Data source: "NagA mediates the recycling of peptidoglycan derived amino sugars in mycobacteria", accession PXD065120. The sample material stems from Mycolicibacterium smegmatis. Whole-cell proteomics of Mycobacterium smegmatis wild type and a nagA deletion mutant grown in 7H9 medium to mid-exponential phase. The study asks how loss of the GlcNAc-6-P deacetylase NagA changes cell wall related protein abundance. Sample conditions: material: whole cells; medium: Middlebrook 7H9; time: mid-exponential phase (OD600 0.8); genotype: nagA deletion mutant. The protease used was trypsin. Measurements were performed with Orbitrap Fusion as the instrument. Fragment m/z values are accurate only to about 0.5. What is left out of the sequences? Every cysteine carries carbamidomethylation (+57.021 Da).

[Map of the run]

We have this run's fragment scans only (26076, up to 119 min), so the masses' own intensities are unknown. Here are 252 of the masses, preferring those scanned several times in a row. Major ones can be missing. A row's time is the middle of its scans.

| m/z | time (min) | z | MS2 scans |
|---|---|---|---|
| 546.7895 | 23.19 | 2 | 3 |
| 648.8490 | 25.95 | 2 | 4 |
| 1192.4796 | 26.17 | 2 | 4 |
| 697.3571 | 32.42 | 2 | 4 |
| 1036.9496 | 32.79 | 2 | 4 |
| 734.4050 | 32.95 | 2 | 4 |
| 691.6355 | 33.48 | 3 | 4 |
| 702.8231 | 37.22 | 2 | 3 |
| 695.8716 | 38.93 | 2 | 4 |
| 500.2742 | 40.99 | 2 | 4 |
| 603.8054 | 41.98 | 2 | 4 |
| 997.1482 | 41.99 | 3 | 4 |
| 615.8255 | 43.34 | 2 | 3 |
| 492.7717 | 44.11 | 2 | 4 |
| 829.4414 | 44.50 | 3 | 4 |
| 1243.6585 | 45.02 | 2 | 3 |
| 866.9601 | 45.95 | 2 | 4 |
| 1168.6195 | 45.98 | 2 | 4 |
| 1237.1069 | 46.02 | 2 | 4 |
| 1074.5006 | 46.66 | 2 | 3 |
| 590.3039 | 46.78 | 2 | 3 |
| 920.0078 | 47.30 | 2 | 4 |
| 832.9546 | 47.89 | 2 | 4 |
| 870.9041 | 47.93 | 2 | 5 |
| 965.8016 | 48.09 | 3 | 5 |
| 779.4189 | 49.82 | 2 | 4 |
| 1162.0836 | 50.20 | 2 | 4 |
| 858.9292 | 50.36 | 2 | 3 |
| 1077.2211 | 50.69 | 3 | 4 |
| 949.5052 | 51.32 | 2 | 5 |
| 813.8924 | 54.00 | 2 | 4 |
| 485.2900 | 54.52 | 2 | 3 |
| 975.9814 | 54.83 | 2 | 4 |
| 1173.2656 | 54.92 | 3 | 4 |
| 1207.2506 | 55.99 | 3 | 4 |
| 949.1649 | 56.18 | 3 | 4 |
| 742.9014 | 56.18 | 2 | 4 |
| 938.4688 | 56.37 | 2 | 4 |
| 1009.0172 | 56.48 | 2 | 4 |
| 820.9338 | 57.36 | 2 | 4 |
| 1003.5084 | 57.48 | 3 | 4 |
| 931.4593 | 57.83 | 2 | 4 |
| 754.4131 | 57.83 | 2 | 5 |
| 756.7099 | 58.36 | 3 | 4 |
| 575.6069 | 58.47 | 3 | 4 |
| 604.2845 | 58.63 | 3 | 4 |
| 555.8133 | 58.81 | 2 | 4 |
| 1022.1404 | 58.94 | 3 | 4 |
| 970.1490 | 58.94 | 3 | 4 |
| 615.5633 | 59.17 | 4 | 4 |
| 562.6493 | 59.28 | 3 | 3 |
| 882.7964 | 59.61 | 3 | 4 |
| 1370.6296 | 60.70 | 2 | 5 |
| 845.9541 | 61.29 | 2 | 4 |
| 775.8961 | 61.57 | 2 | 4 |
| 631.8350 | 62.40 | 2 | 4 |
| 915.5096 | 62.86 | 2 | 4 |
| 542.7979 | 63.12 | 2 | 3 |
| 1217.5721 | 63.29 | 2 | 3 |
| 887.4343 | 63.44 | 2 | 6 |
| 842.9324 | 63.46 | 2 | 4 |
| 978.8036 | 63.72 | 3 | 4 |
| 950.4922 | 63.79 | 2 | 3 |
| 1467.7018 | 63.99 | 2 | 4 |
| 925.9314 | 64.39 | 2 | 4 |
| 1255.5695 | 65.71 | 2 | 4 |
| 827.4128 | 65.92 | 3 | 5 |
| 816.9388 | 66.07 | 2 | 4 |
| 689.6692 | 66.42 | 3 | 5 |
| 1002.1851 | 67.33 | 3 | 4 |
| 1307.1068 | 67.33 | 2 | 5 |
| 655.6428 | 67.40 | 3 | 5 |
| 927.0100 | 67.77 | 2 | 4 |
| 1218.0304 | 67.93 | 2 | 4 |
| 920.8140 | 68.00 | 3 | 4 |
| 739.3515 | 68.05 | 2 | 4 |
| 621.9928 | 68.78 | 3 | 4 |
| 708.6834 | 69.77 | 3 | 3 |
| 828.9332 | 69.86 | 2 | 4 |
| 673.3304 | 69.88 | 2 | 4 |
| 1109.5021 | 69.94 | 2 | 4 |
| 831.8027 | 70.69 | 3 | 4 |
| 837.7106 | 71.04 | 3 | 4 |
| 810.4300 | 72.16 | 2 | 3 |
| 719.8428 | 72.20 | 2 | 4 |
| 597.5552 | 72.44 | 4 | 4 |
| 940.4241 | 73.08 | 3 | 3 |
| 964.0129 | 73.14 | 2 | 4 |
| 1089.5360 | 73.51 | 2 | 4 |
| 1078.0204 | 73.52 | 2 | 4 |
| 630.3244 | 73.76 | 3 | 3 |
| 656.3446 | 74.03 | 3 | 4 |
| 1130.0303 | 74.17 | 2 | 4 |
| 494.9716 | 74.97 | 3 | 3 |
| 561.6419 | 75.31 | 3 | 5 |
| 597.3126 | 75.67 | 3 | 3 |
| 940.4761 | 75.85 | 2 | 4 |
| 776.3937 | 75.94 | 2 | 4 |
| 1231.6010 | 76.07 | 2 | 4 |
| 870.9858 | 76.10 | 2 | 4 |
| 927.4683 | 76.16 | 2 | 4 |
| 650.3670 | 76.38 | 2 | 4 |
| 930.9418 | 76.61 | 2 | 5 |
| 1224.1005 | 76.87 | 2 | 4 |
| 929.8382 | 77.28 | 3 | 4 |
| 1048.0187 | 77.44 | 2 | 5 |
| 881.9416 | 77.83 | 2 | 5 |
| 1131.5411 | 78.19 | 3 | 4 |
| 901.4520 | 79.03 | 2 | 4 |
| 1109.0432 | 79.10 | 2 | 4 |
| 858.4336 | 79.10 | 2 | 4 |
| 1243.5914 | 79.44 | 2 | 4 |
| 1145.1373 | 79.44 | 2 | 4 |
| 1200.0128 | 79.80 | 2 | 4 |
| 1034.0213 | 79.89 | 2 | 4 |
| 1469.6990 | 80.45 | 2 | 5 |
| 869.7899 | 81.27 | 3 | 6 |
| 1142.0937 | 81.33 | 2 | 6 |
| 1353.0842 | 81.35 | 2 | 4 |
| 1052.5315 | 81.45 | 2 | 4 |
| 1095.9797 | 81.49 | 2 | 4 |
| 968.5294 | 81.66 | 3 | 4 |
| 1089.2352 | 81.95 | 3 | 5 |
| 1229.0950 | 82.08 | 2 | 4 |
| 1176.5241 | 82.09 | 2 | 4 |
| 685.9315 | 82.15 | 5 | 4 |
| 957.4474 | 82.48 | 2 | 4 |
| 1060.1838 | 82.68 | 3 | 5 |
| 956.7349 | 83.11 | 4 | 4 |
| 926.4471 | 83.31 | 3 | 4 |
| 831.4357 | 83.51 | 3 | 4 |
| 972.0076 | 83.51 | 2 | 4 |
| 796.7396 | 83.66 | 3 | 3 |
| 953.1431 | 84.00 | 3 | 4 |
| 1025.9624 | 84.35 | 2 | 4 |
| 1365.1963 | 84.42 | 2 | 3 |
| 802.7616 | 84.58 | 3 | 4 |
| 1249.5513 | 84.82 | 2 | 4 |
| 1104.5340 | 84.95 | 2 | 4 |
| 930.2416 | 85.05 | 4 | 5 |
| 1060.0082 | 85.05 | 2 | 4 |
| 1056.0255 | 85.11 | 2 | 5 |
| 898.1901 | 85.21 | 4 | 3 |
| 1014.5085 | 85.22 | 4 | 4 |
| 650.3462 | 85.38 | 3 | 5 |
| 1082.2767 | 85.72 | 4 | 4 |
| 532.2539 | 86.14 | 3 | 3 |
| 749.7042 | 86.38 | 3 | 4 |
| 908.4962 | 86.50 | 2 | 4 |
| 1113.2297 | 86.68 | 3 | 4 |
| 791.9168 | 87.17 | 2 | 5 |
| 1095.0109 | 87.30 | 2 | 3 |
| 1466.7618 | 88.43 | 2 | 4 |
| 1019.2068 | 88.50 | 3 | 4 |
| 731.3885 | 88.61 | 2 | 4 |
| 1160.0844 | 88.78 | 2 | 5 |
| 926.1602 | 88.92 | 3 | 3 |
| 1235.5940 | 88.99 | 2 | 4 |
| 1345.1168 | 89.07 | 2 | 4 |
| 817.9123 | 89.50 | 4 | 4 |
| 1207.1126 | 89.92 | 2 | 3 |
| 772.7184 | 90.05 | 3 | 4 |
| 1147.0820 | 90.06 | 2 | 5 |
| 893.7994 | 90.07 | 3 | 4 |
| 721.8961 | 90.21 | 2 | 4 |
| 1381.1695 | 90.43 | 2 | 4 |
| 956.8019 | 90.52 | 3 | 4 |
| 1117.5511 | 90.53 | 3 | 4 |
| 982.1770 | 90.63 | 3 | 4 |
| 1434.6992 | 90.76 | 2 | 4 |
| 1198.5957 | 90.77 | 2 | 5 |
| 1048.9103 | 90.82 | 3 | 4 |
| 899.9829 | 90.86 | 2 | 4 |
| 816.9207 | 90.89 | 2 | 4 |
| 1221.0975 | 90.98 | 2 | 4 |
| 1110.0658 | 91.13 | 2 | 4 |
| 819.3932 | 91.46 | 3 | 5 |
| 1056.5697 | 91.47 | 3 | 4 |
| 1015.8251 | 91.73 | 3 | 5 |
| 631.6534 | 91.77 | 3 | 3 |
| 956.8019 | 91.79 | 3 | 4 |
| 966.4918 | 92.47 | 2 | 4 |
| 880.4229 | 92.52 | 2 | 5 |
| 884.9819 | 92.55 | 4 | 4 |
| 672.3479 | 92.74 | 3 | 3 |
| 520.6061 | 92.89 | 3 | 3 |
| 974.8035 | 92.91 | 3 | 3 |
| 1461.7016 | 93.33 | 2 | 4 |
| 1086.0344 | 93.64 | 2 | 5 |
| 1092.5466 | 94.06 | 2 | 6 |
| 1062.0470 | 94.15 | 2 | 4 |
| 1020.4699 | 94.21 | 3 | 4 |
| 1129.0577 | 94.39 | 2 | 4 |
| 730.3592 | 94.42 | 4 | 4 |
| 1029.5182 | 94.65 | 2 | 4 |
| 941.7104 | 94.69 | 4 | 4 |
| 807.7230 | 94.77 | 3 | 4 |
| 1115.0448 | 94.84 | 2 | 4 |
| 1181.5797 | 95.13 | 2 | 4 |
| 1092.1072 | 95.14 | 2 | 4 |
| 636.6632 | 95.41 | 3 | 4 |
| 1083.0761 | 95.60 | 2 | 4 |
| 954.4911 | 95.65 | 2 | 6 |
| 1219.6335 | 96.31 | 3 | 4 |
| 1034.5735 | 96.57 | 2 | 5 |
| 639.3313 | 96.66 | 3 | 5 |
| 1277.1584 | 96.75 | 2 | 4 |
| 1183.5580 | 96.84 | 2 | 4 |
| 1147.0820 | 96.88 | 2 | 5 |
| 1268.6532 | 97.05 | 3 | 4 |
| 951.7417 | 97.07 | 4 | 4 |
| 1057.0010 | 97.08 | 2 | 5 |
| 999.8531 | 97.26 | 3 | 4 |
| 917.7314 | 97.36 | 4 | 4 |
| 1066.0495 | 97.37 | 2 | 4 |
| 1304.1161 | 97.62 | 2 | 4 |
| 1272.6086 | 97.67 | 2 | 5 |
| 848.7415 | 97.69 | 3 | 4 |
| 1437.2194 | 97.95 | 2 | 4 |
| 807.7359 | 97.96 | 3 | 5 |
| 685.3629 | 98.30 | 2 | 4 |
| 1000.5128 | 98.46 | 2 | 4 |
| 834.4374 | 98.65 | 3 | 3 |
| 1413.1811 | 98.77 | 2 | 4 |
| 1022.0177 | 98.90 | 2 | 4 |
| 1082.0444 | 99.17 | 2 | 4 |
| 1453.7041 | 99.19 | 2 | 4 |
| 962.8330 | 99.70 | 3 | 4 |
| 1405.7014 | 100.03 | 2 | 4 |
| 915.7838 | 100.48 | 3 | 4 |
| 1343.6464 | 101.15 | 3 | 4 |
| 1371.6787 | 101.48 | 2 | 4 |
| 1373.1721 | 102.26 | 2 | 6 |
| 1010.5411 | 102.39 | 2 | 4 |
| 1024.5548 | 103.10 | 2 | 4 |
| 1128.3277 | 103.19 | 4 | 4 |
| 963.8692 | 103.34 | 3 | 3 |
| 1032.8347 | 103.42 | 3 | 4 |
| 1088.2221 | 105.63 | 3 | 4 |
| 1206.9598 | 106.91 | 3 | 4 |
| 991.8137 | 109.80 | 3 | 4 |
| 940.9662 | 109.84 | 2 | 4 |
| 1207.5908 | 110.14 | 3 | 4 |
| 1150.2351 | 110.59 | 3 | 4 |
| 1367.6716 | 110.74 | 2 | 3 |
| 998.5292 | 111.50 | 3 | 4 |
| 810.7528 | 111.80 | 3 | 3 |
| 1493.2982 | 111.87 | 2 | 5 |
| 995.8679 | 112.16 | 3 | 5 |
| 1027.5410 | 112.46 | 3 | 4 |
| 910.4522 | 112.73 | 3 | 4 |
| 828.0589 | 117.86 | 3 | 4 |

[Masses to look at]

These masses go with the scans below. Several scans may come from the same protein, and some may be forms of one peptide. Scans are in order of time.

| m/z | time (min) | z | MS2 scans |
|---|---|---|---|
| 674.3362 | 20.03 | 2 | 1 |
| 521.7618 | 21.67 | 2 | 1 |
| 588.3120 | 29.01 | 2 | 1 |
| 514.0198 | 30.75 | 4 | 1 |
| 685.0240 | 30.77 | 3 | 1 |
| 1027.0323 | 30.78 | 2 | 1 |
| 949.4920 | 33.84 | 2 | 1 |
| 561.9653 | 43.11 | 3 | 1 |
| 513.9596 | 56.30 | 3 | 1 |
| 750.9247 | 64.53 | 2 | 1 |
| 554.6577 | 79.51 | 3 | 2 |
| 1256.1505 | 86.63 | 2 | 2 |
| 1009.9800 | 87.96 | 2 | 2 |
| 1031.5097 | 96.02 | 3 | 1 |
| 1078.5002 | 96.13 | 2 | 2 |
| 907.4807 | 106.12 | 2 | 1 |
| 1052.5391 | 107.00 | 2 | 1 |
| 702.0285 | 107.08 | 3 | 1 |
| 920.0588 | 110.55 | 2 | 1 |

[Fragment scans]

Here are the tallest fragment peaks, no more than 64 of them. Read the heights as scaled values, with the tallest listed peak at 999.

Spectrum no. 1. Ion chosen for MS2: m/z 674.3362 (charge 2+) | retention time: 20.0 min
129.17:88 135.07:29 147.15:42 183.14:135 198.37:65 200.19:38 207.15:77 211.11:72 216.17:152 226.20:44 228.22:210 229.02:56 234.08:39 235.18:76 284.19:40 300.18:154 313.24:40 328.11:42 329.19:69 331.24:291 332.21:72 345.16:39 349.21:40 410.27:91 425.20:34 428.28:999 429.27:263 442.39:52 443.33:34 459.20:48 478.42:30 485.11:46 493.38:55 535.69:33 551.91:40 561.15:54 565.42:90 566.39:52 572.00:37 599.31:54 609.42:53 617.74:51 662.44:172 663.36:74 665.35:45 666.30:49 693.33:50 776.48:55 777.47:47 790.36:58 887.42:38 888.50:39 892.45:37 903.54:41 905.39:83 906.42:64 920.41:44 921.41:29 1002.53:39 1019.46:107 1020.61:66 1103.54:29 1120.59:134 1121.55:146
Assigned peaks: 129.17 is y1-H2O, 147.15 is y1, 200.19 is a2, 211.11 is b2-NH3, 216.17 is y2-H2O, 228.22 is b2, 234.08 is y2, 313.24 is y3-H2O, 329.19 is b3, 331.24 is y3, 410.27 is y4-H2O, 425.20 is b4-H2O, 428.28 is y4, 429.27 is y4 isotope, 565.42 is y5, 662.44 is y6, 663.36 is y6 isotope, 665.35 is p-H2O++, 776.48 is y7, 887.42 is y8-H2O, 888.50 is y8-NH3, 892.45 is a8, 905.39 is y8, 920.41 is b8, 921.41 is b8 isotope, 1002.53 is y9-NH3, 1019.46 is y9, 1020.61 is y9 isotope, 1103.54 is y10-NH3, 1120.59 is y10
Possible peptides:
  LNTNENPHPPSK - very strong

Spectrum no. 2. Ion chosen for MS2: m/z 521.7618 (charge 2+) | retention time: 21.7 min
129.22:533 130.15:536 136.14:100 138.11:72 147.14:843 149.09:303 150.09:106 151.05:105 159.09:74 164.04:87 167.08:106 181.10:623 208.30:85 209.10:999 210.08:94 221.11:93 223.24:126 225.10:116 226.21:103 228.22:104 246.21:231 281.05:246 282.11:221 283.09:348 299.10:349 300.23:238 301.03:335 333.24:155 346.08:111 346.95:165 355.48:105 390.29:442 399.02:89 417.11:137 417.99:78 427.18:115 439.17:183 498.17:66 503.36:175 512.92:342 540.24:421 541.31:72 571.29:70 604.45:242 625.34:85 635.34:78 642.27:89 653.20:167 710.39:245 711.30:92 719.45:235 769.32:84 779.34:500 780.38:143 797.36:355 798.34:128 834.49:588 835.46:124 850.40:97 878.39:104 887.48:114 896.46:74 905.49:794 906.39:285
Assigned peaks: 129.22 is y1-H2O, 130.15 is y1-NH3, 147.14 is y1, 181.10 is a2, 209.10 is b2, 228.22 is y2-H2O, 246.21 is y2, 333.24 is y3, 390.29 is y4, 439.17 is b4, 503.36 is y5, 512.92 is p-H2O++, 540.24 is b5, 541.31 is b5 isotope, 604.45 is y6, 625.34 is a6, 635.34 is b6-H2O, 653.20 is b6, 710.39 is b7, 711.30 is b7 isotope, 719.45 is y7, 779.34 is b8-H2O, 780.38 is b8-H2O isotope, 797.36 is b8, 798.34 is b8 isotope, 834.49 is y8, 835.46 is y8 isotope, 878.39 is b9-H2O, 887.48 is y9-H2O, 896.46 is b9, 905.49 is y9, 906.39 is y9 isotope
Possible peptides:
  HADDTLGSVK - very strong

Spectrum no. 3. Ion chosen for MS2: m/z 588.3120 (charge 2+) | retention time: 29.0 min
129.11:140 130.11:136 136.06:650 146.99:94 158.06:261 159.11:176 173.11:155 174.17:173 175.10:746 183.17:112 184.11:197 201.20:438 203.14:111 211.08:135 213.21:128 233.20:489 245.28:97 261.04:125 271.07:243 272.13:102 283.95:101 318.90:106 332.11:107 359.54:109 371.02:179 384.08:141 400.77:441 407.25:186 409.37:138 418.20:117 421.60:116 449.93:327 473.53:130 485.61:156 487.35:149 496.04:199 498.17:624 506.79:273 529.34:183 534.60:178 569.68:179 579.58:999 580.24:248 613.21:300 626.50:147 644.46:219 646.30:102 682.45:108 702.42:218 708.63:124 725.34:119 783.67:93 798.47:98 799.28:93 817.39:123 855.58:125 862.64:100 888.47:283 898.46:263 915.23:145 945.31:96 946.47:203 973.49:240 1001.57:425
Assigned peaks: 175.10 is y1, 233.20 is a2, 261.04 is b2, 400.77 is y7++, 506.79 is y9++, 529.34 is y5, 579.58 is p-H2O++, 644.46 is y6, 817.39 is b7, 888.47 is b8, 1001.57 is b9
Possible peptides:
  YPDRDAVALR - very strong

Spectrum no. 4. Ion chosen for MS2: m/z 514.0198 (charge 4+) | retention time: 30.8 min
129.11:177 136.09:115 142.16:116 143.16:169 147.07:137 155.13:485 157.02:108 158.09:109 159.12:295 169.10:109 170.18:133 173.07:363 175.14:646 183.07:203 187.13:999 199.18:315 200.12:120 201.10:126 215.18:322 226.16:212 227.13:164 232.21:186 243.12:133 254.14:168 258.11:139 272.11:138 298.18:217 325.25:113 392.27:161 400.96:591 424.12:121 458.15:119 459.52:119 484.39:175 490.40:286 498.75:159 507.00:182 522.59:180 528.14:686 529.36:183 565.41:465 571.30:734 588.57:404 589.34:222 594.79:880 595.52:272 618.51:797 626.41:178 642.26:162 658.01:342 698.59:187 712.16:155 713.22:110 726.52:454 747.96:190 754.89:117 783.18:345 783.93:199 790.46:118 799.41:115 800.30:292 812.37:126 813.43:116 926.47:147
Relative to scan 3, this peptide measures about 877.44 Da heavier. The peaks in common include scan 3's y1, y7++ and y9++.
Assigned peaks: 136.09 is Imm-Y, 157.02 is y1-H2O, 158.09 is y1-NH3, 173.07 is a2, 175.14 is y1, 183.07 is b2-H2O, 201.10 is b2, 254.14 is b3-H2O, 272.11 is b3, 400.96 is y7++, 458.15 is y4 or y8++, 507.00 is y9++, 528.14 is y13+++, 571.30 is y14+++, 588.57 is y10++, 594.79 is y15+++, 618.51 is y16+++ or b11-H2O++, 642.26 is y17+++, 800.30 is y7
Possible peptides:
  EAAAELHRYPDRDAVALR - very strong

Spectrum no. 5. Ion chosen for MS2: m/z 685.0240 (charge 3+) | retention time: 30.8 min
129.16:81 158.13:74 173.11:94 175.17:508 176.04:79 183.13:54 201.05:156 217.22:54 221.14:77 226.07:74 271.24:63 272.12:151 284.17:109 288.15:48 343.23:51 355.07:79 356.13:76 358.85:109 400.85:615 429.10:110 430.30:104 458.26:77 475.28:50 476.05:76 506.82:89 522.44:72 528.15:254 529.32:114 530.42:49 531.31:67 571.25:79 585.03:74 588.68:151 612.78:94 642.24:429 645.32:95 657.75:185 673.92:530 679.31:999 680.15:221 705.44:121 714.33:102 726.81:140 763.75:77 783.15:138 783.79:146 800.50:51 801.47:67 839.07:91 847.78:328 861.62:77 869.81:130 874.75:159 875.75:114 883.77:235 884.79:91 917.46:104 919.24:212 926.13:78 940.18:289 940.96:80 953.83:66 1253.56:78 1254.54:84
The same neutral mass as scan 4, at another charge and at about the same time. The peaks in common include scan 4's b3, y1, y7, y7++, y9++, y13+++, y14+++ and y17+++.
Assigned peaks: 158.13 is y1-NH3, 173.11 is a2, 175.17 is y1, 183.13 is b2-H2O, 201.05 is b2, 271.24 is y2-NH3, 272.12 is b3, 288.15 is y2, 343.23 is b4, 400.85 is y7++, 506.82 is y9++, 528.15 is y13+++, 571.25 is y14+++, 642.24 is y17+++, 679.31 is p-H2O+++, 705.44 is b12++, 800.50 is y7, 839.07 is b15-H2O++, 847.78 is b15++, 883.77 is b16++, 940.18 is b17++, 1253.56 is b11
Possible peptides:
  EAAAELHRYPDRDAVALR - very strong

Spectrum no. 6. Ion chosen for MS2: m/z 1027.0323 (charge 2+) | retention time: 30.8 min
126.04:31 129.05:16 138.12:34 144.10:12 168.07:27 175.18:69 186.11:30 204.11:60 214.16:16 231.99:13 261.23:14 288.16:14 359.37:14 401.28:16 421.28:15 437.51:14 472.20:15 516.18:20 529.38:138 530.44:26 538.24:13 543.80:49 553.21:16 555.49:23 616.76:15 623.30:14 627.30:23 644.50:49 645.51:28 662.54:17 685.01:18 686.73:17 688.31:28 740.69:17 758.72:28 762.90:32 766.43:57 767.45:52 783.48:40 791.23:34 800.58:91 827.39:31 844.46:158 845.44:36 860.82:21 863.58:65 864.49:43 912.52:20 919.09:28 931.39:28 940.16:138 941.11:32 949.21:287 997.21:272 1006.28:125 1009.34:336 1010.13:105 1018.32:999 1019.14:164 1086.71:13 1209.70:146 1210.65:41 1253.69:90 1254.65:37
Same neutral mass as scan 5, in a different charge state and at about the same time. Shared peaks include that scan's b11, b17++, y1 and y7.
Assigned peaks: 175.18 is y1, 359.37 is y3, 529.38 is y5, 530.44 is y5 isotope, 644.50 is y6, 783.48 is y7-NH3, 800.58 is y7, 940.16 is b17++, 1018.32 is p-H2O++, 1253.69 is b11, 1254.65 is b11 isotope
Possible peptides:
  EAAAELHRYPDRDAVALR - strong

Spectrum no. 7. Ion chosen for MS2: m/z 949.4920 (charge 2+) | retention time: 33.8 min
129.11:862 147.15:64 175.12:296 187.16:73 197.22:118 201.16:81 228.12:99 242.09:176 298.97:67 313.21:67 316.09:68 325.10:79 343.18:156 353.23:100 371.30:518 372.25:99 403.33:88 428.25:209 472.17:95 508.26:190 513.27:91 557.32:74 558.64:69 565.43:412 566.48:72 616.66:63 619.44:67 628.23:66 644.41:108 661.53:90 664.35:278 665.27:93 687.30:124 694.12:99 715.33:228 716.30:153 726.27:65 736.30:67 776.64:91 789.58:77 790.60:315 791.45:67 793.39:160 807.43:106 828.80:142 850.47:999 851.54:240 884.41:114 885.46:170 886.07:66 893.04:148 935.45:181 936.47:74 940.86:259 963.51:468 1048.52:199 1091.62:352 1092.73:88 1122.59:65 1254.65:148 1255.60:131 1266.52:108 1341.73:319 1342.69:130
Assigned peaks: 175.12 is y1, 242.09 is b2, 313.21 is b3, 353.23 is y3-H2O, 371.30 is y3, 372.25 is y3 isotope, 428.25 is b4, 508.26 is y4, 557.32 is b5, 565.43 is y5, 566.48 is y5 isotope, 644.41 is b6, 664.35 is y6, 665.27 is y6 isotope, 793.39 is y7, 807.43 is b7, 828.80 is y15++, 850.47 is y8, 851.54 is y8 isotope, 893.04 is y16++, 935.45 is b8, 936.47 is b8 isotope, 963.51 is y9, 1048.52 is b9, 1091.62 is y10, 1092.73 is y10 isotope, 1254.65 is y11, 1255.60 is y11 isotope, 1341.73 is y12, 1342.69 is y12 isotope
Possible peptides:
  LKADESYQIGEVGHPVR - very strong

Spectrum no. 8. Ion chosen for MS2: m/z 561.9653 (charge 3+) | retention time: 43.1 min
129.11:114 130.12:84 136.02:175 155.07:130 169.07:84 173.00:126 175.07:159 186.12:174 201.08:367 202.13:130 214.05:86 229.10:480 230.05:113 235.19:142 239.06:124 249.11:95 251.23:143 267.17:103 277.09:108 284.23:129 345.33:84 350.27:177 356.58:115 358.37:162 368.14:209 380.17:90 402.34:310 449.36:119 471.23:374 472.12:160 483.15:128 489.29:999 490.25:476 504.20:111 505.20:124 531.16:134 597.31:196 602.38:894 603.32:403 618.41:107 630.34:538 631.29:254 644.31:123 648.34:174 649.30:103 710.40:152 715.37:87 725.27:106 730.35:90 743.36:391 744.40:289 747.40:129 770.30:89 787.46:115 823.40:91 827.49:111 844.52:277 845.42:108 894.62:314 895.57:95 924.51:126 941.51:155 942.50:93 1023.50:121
Assigned peaks: 136.02 is Imm-Y, 175.07 is y1, 235.19 is a2, 251.23 is b4++, 402.34 is y3, 449.36 is b8++, 471.23 is y9++, 489.29 is y4, 602.38 is y5, 603.32 is y5 isotope, 630.34 is b5, 631.29 is b5 isotope, 715.37 is a6, 730.35 is y6, 743.36 is b6, 787.46 is y7, 827.49 is y8-NH3, 844.52 is y8, 845.42 is y8 isotope, 924.51 is y9-NH3, 941.51 is y9, 942.50 is y9 isotope
Possible peptides:
  VYTHEIPGGQLSNLR - very strong

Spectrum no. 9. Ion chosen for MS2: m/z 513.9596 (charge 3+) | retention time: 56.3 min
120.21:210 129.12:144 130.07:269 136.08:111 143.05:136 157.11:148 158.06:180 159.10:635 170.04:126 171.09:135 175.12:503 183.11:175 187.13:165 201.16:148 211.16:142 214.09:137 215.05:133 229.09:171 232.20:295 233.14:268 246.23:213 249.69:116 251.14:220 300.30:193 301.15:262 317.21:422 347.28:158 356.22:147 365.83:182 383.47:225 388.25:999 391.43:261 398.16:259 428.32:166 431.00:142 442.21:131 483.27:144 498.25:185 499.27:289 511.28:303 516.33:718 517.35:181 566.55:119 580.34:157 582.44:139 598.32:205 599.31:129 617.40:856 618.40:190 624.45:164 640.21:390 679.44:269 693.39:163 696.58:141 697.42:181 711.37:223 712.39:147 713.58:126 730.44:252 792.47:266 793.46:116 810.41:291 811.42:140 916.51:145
Assigned peaks: 136.08 is Imm-Y, 157.11 is y1-H2O, 159.10 is y3++, 175.12 is y1, 211.16 is b2, 246.23 is y2, 317.21 is y3, 356.22 is b3-H2O or b6++, 365.83 is y7++, 388.25 is y4, 483.27 is a4, 498.25 is y5-H2O, 499.27 is y5-NH3, 511.28 is b4, 516.33 is y5, 517.35 is y5 isotope, 617.40 is y6, 618.40 is y6 isotope, 624.45 is b5, 693.39 is b6-H2O, 711.37 is b6, 730.44 is y7, 792.47 is b7-H2O, 793.46 is b7-H2O isotope, 810.41 is b7, 811.42 is b7 isotope, 916.51 is y9
Possible peptides:
  LPYHLSVLTQAAAR - very strong

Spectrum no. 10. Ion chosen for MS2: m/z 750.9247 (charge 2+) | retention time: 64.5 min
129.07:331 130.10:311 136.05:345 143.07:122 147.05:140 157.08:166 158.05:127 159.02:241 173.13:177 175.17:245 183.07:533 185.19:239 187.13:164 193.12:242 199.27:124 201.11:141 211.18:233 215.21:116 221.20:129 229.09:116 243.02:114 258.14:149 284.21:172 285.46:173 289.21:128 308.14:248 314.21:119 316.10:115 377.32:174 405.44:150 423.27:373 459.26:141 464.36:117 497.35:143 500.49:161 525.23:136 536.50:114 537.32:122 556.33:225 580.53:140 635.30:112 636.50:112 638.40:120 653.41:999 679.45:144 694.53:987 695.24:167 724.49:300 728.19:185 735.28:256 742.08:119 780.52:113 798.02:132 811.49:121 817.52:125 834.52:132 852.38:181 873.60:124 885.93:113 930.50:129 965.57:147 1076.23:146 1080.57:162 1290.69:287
Assigned peaks: 129.07 is y1-H2O, 147.05 is y1, 183.07 is a2, 193.12 is b2-H2O, 211.18 is b2, 308.14 is b3, 459.26 is y5, 556.33 is y6, 653.41 is y7, 694.53 is y14++, 724.49 is y8, 742.08 is p-H2O++, 834.52 is y9-H2O, 852.38 is y9, 965.57 is y10, 1080.57 is y11, 1290.69 is y13
Possible peptides:
  LPPLDLQAPPPAGSK - very strong

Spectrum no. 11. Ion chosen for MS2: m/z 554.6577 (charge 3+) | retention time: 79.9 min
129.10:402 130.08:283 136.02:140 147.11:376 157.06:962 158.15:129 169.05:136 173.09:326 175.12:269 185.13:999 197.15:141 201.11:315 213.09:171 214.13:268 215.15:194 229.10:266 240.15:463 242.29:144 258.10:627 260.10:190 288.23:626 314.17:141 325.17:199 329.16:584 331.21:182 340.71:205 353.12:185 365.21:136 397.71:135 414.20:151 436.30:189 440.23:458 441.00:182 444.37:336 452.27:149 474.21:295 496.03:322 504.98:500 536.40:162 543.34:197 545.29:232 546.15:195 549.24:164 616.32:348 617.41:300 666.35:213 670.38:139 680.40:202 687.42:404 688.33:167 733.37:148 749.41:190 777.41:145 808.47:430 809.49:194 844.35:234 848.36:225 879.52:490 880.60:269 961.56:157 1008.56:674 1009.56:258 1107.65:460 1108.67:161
Assigned peaks: 129.10 is y1-H2O, 147.11 is y1, 157.06 is a2, 185.13 is b2, 260.10 is y2, 314.17 is b3, 331.21 is y3, 340.71 is y6++, 414.20 is a4, 440.23 is y9++, 444.37 is y4, 504.98 is y10++, 543.34 is y5, 545.29 is y11-H2O++, 680.40 is y6, 749.41 is b15-H2O++, 808.47 is y8, 809.49 is y8 isotope, 879.52 is y9, 880.60 is y9 isotope, 1008.56 is y10, 1009.56 is y10 isotope, 1107.65 is y11, 1108.67 is y11 isotope
Possible peptides:
  LAEQIVEAGAHVLAIK - very strong

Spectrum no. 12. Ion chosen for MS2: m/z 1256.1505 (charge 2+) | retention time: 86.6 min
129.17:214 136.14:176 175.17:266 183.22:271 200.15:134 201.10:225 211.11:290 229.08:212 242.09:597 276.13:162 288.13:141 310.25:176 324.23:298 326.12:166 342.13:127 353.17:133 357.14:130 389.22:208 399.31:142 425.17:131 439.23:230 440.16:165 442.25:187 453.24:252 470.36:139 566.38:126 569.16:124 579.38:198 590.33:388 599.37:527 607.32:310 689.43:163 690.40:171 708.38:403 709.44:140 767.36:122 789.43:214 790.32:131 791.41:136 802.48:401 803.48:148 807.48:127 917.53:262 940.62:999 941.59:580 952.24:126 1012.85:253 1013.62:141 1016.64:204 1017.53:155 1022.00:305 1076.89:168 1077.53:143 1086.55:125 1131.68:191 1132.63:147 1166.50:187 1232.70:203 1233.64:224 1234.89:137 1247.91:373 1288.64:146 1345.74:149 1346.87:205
Assigned peaks: 175.17 is y1, 242.09 is b2, 288.13 is y2, 324.23 is b3-NH3, 442.25 is a4, 453.24 is b4-NH3, 470.36 is b4, 579.38 is a5, 590.33 is y5, 607.32 is b5, 689.43 is y6, 690.40 is b6-H2O, 708.38 is b6, 709.44 is b6 isotope, 789.43 is b7-H2O, 802.48 is y7, 803.48 is y7 isotope, 807.48 is b7, 917.53 is y8, 1016.64 is y9, 1017.53 is y9 isotope, 1022.00 is y18++, 1131.68 is y10, 1132.63 is y10 isotope, 1166.50 is b10, 1232.70 is y11, 1345.74 is y12
Possible peptides:
  IQVEHTVTEEITDVDLVSSQLR - very strong

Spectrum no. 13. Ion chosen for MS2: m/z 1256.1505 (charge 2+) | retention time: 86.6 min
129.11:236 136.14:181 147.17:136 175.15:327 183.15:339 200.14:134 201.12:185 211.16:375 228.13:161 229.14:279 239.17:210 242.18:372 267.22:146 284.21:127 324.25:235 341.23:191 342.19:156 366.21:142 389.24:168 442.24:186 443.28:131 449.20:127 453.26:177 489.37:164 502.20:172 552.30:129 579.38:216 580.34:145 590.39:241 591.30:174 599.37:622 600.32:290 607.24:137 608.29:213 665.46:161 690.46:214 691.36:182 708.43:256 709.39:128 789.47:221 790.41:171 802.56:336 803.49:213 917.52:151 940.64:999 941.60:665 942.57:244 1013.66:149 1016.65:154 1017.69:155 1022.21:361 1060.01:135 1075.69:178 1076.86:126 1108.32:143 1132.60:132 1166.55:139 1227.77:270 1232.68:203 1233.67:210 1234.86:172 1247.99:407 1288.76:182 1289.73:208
Same precursor as scan 12 and at about the same time. Shared peaks include that scan's b5, b6, b10, y1, y7, y8, y9 and y11.
Assigned peaks: 175.15 is y1, 242.18 is b2, 324.25 is b3-NH3, 341.23 is b3, 442.24 is a4, 453.26 is b4-NH3, 579.38 is a5, 590.39 is y5 or b5-NH3, 607.24 is b5, 690.46 is b6-H2O, 708.43 is b6, 709.39 is b6 isotope, 789.47 is b7-H2O, 802.56 is y7, 803.49 is y7 isotope, 917.52 is y8, 1016.65 is y9, 1166.55 is b10, 1232.68 is y11
Possible peptides:
  IQVEHTVTEEITDVDLVSSQLR - very strong

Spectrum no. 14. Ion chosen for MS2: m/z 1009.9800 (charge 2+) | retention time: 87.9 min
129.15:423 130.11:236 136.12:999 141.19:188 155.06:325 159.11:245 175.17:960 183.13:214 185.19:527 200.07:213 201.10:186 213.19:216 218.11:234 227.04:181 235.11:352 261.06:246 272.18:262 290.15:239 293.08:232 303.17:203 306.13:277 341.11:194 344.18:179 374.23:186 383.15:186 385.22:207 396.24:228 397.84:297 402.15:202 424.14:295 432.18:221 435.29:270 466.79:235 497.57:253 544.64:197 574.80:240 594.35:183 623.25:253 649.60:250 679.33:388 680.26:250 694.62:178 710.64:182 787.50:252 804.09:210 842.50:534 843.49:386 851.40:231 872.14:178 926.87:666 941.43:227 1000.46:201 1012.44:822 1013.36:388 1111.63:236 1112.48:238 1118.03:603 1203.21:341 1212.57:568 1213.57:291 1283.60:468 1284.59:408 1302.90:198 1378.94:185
Assigned peaks: 136.12 is Imm-Y, 175.17 is y1, 272.18 is y2-H2O, 290.15 is y2, 306.13 is b3, 402.15 is y3-NH3, 435.29 is b4, 623.25 is b6, 679.33 is y5, 842.50 is y6, 941.43 is y7, 1012.44 is y8, 1013.36 is y8 isotope, 1111.63 is y9, 1212.57 is y10, 1213.57 is y10 isotope, 1283.60 is y11, 1284.59 is y11 isotope
Possible peptides:
  AAYEMGIATVAVYPYEDR - very strong

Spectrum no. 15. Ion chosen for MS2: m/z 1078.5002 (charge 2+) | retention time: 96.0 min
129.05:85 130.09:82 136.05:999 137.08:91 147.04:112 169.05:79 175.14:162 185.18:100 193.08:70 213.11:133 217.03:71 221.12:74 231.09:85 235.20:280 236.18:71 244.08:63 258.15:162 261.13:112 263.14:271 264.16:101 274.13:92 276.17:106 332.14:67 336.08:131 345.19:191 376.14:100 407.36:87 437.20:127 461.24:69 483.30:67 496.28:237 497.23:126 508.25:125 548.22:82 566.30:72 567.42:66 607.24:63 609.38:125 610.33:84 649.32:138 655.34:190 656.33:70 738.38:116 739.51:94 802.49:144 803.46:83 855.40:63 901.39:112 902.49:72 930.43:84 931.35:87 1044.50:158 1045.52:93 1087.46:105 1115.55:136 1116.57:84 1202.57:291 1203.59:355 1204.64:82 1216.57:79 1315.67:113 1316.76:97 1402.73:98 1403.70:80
Assigned peaks: 136.05 is Imm-Y, 175.14 is y1, 213.11 is b2-H2O, 231.09 is b2, 345.19 is y3, 376.14 is b3-H2O, 508.25 is y4, 548.22 is b5-H2O, 566.30 is b5, 649.32 is b6-H2O or y11-H2O++, 655.34 is y5, 656.33 is y5 isotope, 802.49 is y6, 803.46 is y6 isotope, 930.43 is y7, 1044.50 is y8, 1045.52 is y8 isotope, 1115.55 is y9, 1116.57 is y9 isotope, 1202.57 is y10, 1315.67 is y11, 1316.76 is y11 isotope, 1402.73 is y12, 1403.70 is y12 isotope
Possible peptides:
  ETYGDTSSLSANQFFYGLR - very strong

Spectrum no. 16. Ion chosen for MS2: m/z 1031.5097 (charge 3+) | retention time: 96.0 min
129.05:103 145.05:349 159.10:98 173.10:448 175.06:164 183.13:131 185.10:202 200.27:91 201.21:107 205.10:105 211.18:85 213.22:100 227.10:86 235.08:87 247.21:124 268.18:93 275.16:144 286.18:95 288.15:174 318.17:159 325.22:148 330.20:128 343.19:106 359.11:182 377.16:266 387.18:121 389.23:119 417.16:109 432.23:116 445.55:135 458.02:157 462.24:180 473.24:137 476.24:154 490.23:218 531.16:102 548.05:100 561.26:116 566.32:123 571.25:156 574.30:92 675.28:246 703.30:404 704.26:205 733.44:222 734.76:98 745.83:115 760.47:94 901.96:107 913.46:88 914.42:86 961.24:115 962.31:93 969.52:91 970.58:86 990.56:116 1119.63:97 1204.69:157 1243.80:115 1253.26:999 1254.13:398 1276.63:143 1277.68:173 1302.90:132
Assigned peaks: 145.05 is a2, 159.10 is Imm-W, 173.10 is b2, 175.06 is y1, 268.18 is b3-H2O, 286.18 is b3, 325.22 is b4-H2O, 343.19 is b4, 490.23 is b5, 571.25 is b6-H2O, 574.30 is y5, 760.47 is y6, 901.96 is y16++, 990.56 is y8, 1276.63 is y11
Possible peptides:
  TAIGFVPSYSMHPIISDGTQTEWLQASR - strong

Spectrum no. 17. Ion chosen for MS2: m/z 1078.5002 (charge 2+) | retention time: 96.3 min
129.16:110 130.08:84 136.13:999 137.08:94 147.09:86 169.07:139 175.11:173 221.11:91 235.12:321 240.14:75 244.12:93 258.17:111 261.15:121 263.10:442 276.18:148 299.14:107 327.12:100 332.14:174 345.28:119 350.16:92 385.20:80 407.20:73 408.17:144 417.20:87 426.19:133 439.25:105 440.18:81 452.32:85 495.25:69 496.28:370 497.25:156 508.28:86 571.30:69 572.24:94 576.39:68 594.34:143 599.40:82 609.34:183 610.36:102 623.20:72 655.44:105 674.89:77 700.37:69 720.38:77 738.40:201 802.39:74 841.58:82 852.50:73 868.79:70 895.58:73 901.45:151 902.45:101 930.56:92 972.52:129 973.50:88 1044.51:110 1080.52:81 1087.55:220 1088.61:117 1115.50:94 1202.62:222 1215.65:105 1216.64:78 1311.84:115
Same precursor as scan 15 and at about the same time. Recurring here: scan 15's y3, y4, y5, y6, y7, y8, y9 and y10.
Assigned peaks: 136.13 is Imm-Y, 175.11 is y1, 327.12 is y3-H2O, 345.28 is y3, 508.28 is y4, 655.44 is y5, 802.39 is y6, 930.56 is y7, 1044.51 is y8, 1115.50 is y9, 1202.62 is y10
Possible peptides:
  ETYGDTSSLSANQFFYGLR - very strong

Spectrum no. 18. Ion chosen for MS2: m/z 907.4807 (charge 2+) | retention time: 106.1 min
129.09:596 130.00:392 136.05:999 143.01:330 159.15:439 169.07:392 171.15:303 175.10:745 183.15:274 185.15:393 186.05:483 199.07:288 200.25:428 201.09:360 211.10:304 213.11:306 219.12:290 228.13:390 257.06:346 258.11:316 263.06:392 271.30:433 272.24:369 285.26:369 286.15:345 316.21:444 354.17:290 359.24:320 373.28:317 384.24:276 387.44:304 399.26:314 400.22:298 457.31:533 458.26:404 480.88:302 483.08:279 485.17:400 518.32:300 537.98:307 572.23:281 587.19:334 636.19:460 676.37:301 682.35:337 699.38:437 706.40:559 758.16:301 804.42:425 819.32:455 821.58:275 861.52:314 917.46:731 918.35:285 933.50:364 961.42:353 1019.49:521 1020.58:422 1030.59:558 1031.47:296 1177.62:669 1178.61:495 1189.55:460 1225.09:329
Assigned peaks: 129.09 is a2, 175.10 is y1, 399.26 is b4, 682.35 is b7, 706.40 is y6, 819.32 is y7, 1019.49 is y9, 1020.58 is y9 isotope, 1177.62 is b12-H2O, 1178.61 is b12-H2O isotope, 1189.55 is y11
Possible peptides:
  GVELLIGLEAISEADER - very strong

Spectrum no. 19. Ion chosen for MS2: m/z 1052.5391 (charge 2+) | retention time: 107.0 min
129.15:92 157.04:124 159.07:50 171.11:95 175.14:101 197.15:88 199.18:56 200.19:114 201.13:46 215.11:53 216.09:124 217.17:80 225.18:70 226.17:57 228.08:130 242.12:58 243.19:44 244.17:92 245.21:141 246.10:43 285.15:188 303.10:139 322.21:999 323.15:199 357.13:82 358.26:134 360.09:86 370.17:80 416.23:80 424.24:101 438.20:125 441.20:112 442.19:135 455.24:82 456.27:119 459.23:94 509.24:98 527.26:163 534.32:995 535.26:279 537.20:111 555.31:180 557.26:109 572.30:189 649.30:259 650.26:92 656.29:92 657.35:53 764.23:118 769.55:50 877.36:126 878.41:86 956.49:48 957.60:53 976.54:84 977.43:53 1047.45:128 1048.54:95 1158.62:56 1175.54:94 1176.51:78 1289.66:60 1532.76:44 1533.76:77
Assigned peaks: 129.15 is a2, 157.04 is b2, 175.14 is y1, 216.09 is a3, 244.17 is b3, 322.21 is y2, 441.20 is b5-H2O, 442.19 is b5-NH3, 459.23 is b5, 534.32 is y4, 535.26 is y4 isotope, 555.31 is b6-NH3, 572.30 is b6, 649.30 is y5, 650.26 is y5 isotope, 764.23 is y6, 877.36 is y7, 878.41 is y7 isotope, 976.54 is y8, 977.43 is y8 isotope, 1047.45 is y9, 1048.54 is y9 isotope, 1158.62 is y10-NH3, 1175.54 is y10, 1176.51 is y10 isotope, 1532.76 is y13
Possible peptides:
  GVSTNIPFLQAVIDDPDFR - very strong

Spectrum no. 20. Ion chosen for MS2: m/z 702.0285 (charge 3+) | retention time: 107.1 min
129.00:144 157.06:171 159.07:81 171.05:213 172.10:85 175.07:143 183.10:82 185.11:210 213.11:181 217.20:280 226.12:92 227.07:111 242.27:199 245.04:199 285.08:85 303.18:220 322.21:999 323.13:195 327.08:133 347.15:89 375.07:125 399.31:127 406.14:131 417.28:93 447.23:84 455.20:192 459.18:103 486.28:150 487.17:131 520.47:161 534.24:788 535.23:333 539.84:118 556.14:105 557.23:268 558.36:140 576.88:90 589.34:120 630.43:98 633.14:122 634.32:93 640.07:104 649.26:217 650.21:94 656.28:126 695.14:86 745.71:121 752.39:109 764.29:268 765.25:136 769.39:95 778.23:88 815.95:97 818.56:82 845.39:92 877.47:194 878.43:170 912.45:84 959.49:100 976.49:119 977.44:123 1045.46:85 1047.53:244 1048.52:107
The same neutral mass as scan 19, at another charge and at about the same time. Recurring here: that scan's y1, y2, y4, y5, y6, y7, y8 and y9.
Assigned peaks: 157.06 is b2, 175.07 is y1, 226.12 is b3-H2O, 322.21 is y2, 459.18 is b5, 534.24 is y4, 535.23 is y4 isotope, 649.26 is y5, 650.21 is y5 isotope, 764.29 is y6, 765.25 is y6 isotope, 877.47 is y7, 976.49 is y8, 1047.53 is y9, 1048.52 is y9 isotope
Possible peptides:
  GVSTNIPFLQAVIDDPDFR - very strong

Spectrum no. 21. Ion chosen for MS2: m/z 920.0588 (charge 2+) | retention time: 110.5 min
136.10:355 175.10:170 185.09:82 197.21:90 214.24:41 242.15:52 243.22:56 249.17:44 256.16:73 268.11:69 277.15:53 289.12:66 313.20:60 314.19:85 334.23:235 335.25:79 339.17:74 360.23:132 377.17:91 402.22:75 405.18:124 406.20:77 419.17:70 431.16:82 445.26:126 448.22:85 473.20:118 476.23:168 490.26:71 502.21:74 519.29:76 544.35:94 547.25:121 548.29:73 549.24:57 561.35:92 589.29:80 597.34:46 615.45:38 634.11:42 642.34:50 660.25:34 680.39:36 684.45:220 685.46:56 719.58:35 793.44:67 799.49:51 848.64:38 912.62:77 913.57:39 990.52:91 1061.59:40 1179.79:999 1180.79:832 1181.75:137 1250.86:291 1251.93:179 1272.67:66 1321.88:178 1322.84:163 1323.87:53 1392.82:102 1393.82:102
Assigned peaks: 136.10 is Imm-Y, 175.10 is y1, 256.16 is y2-H2O, 334.23 is b3, 490.26 is a5, 561.35 is a6, 589.29 is b6, 642.34 is b7-H2O, 684.45 is y6, 685.46 is y6 isotope, 799.49 is y7, 912.62 is y8, 913.57 is y8 isotope, 1179.79 is y11, 1180.79 is y11 isotope, 1250.86 is y12, 1251.93 is y12 isotope, 1321.88 is y13, 1322.84 is y13 isotope, 1392.82 is y14, 1393.82 is y14 isotope
Possible peptides:
  LGYLAAAPAVIDALLLVR - very strong

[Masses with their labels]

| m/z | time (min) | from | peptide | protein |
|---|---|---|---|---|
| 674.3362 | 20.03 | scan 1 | LNTNENPHPPSK | hisC |
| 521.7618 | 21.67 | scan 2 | HADDTLGSVK | hisC |
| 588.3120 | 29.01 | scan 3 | YPDRDAVALR | hisC |
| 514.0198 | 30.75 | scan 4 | EAAAELHRYPDRDAVALR | hisC |
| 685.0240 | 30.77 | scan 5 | EAAAELHRYPDRDAVALR | hisC |
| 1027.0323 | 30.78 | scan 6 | EAAAELHRYPDRDAVALR | hisC |
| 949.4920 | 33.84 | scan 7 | LKADESYQIGEVGHPVR | pca |
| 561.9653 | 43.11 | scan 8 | VYTHEIPGGQLSNLR | pca |
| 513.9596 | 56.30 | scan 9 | LPYHLSVLTQAAAR | hisC |
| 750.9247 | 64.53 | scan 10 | LPPLDLQAPPPAGSK | pca |
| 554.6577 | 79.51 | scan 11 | LAEQIVEAGAHVLAIK | pca |
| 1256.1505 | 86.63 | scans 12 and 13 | IQVEHTVTEEITDVDLVSSQLR | pca |
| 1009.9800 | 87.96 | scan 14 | AAYEMGIATVAVYPYEDR | pca |
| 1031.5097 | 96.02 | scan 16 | TAIGFVPSYSMHPIISDGTQTEWLQASR | hisC |
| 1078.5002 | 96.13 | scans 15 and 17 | ETYGDTSSLSANQFFYGLR | pca |
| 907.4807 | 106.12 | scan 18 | GVELLIGLEAISEADER | pca |
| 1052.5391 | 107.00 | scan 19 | GVSTNIPFLQAVIDDPDFR | pca |
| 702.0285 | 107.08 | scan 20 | GVSTNIPFLQAVIDDPDFR | pca |
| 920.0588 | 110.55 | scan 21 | LGYLAAAPAVIDALLLVR | hisC |

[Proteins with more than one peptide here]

- Scans 1, 2, 3, 4, 5, 6, 9, 16 and 21: 7 peptides of Histidinol-phosphate aminotransferase (hisC, A0QX82). These scans cover residues 34-45, 57-74, 117-144, 240-271 and 276-285 of its 379 residues.
- Scans 7, 8, 10, 11, 12, 13, 14, 15, 17, 18, 19 and 20: 9 peptides of Pyruvate carboxylase (pca, I7G857). These scans cover residues 20-37, 43-59, 293-314, 417-435, 489-503, 688-703, 820-834, 975-993 and 1005-1021 of its 1127 residues.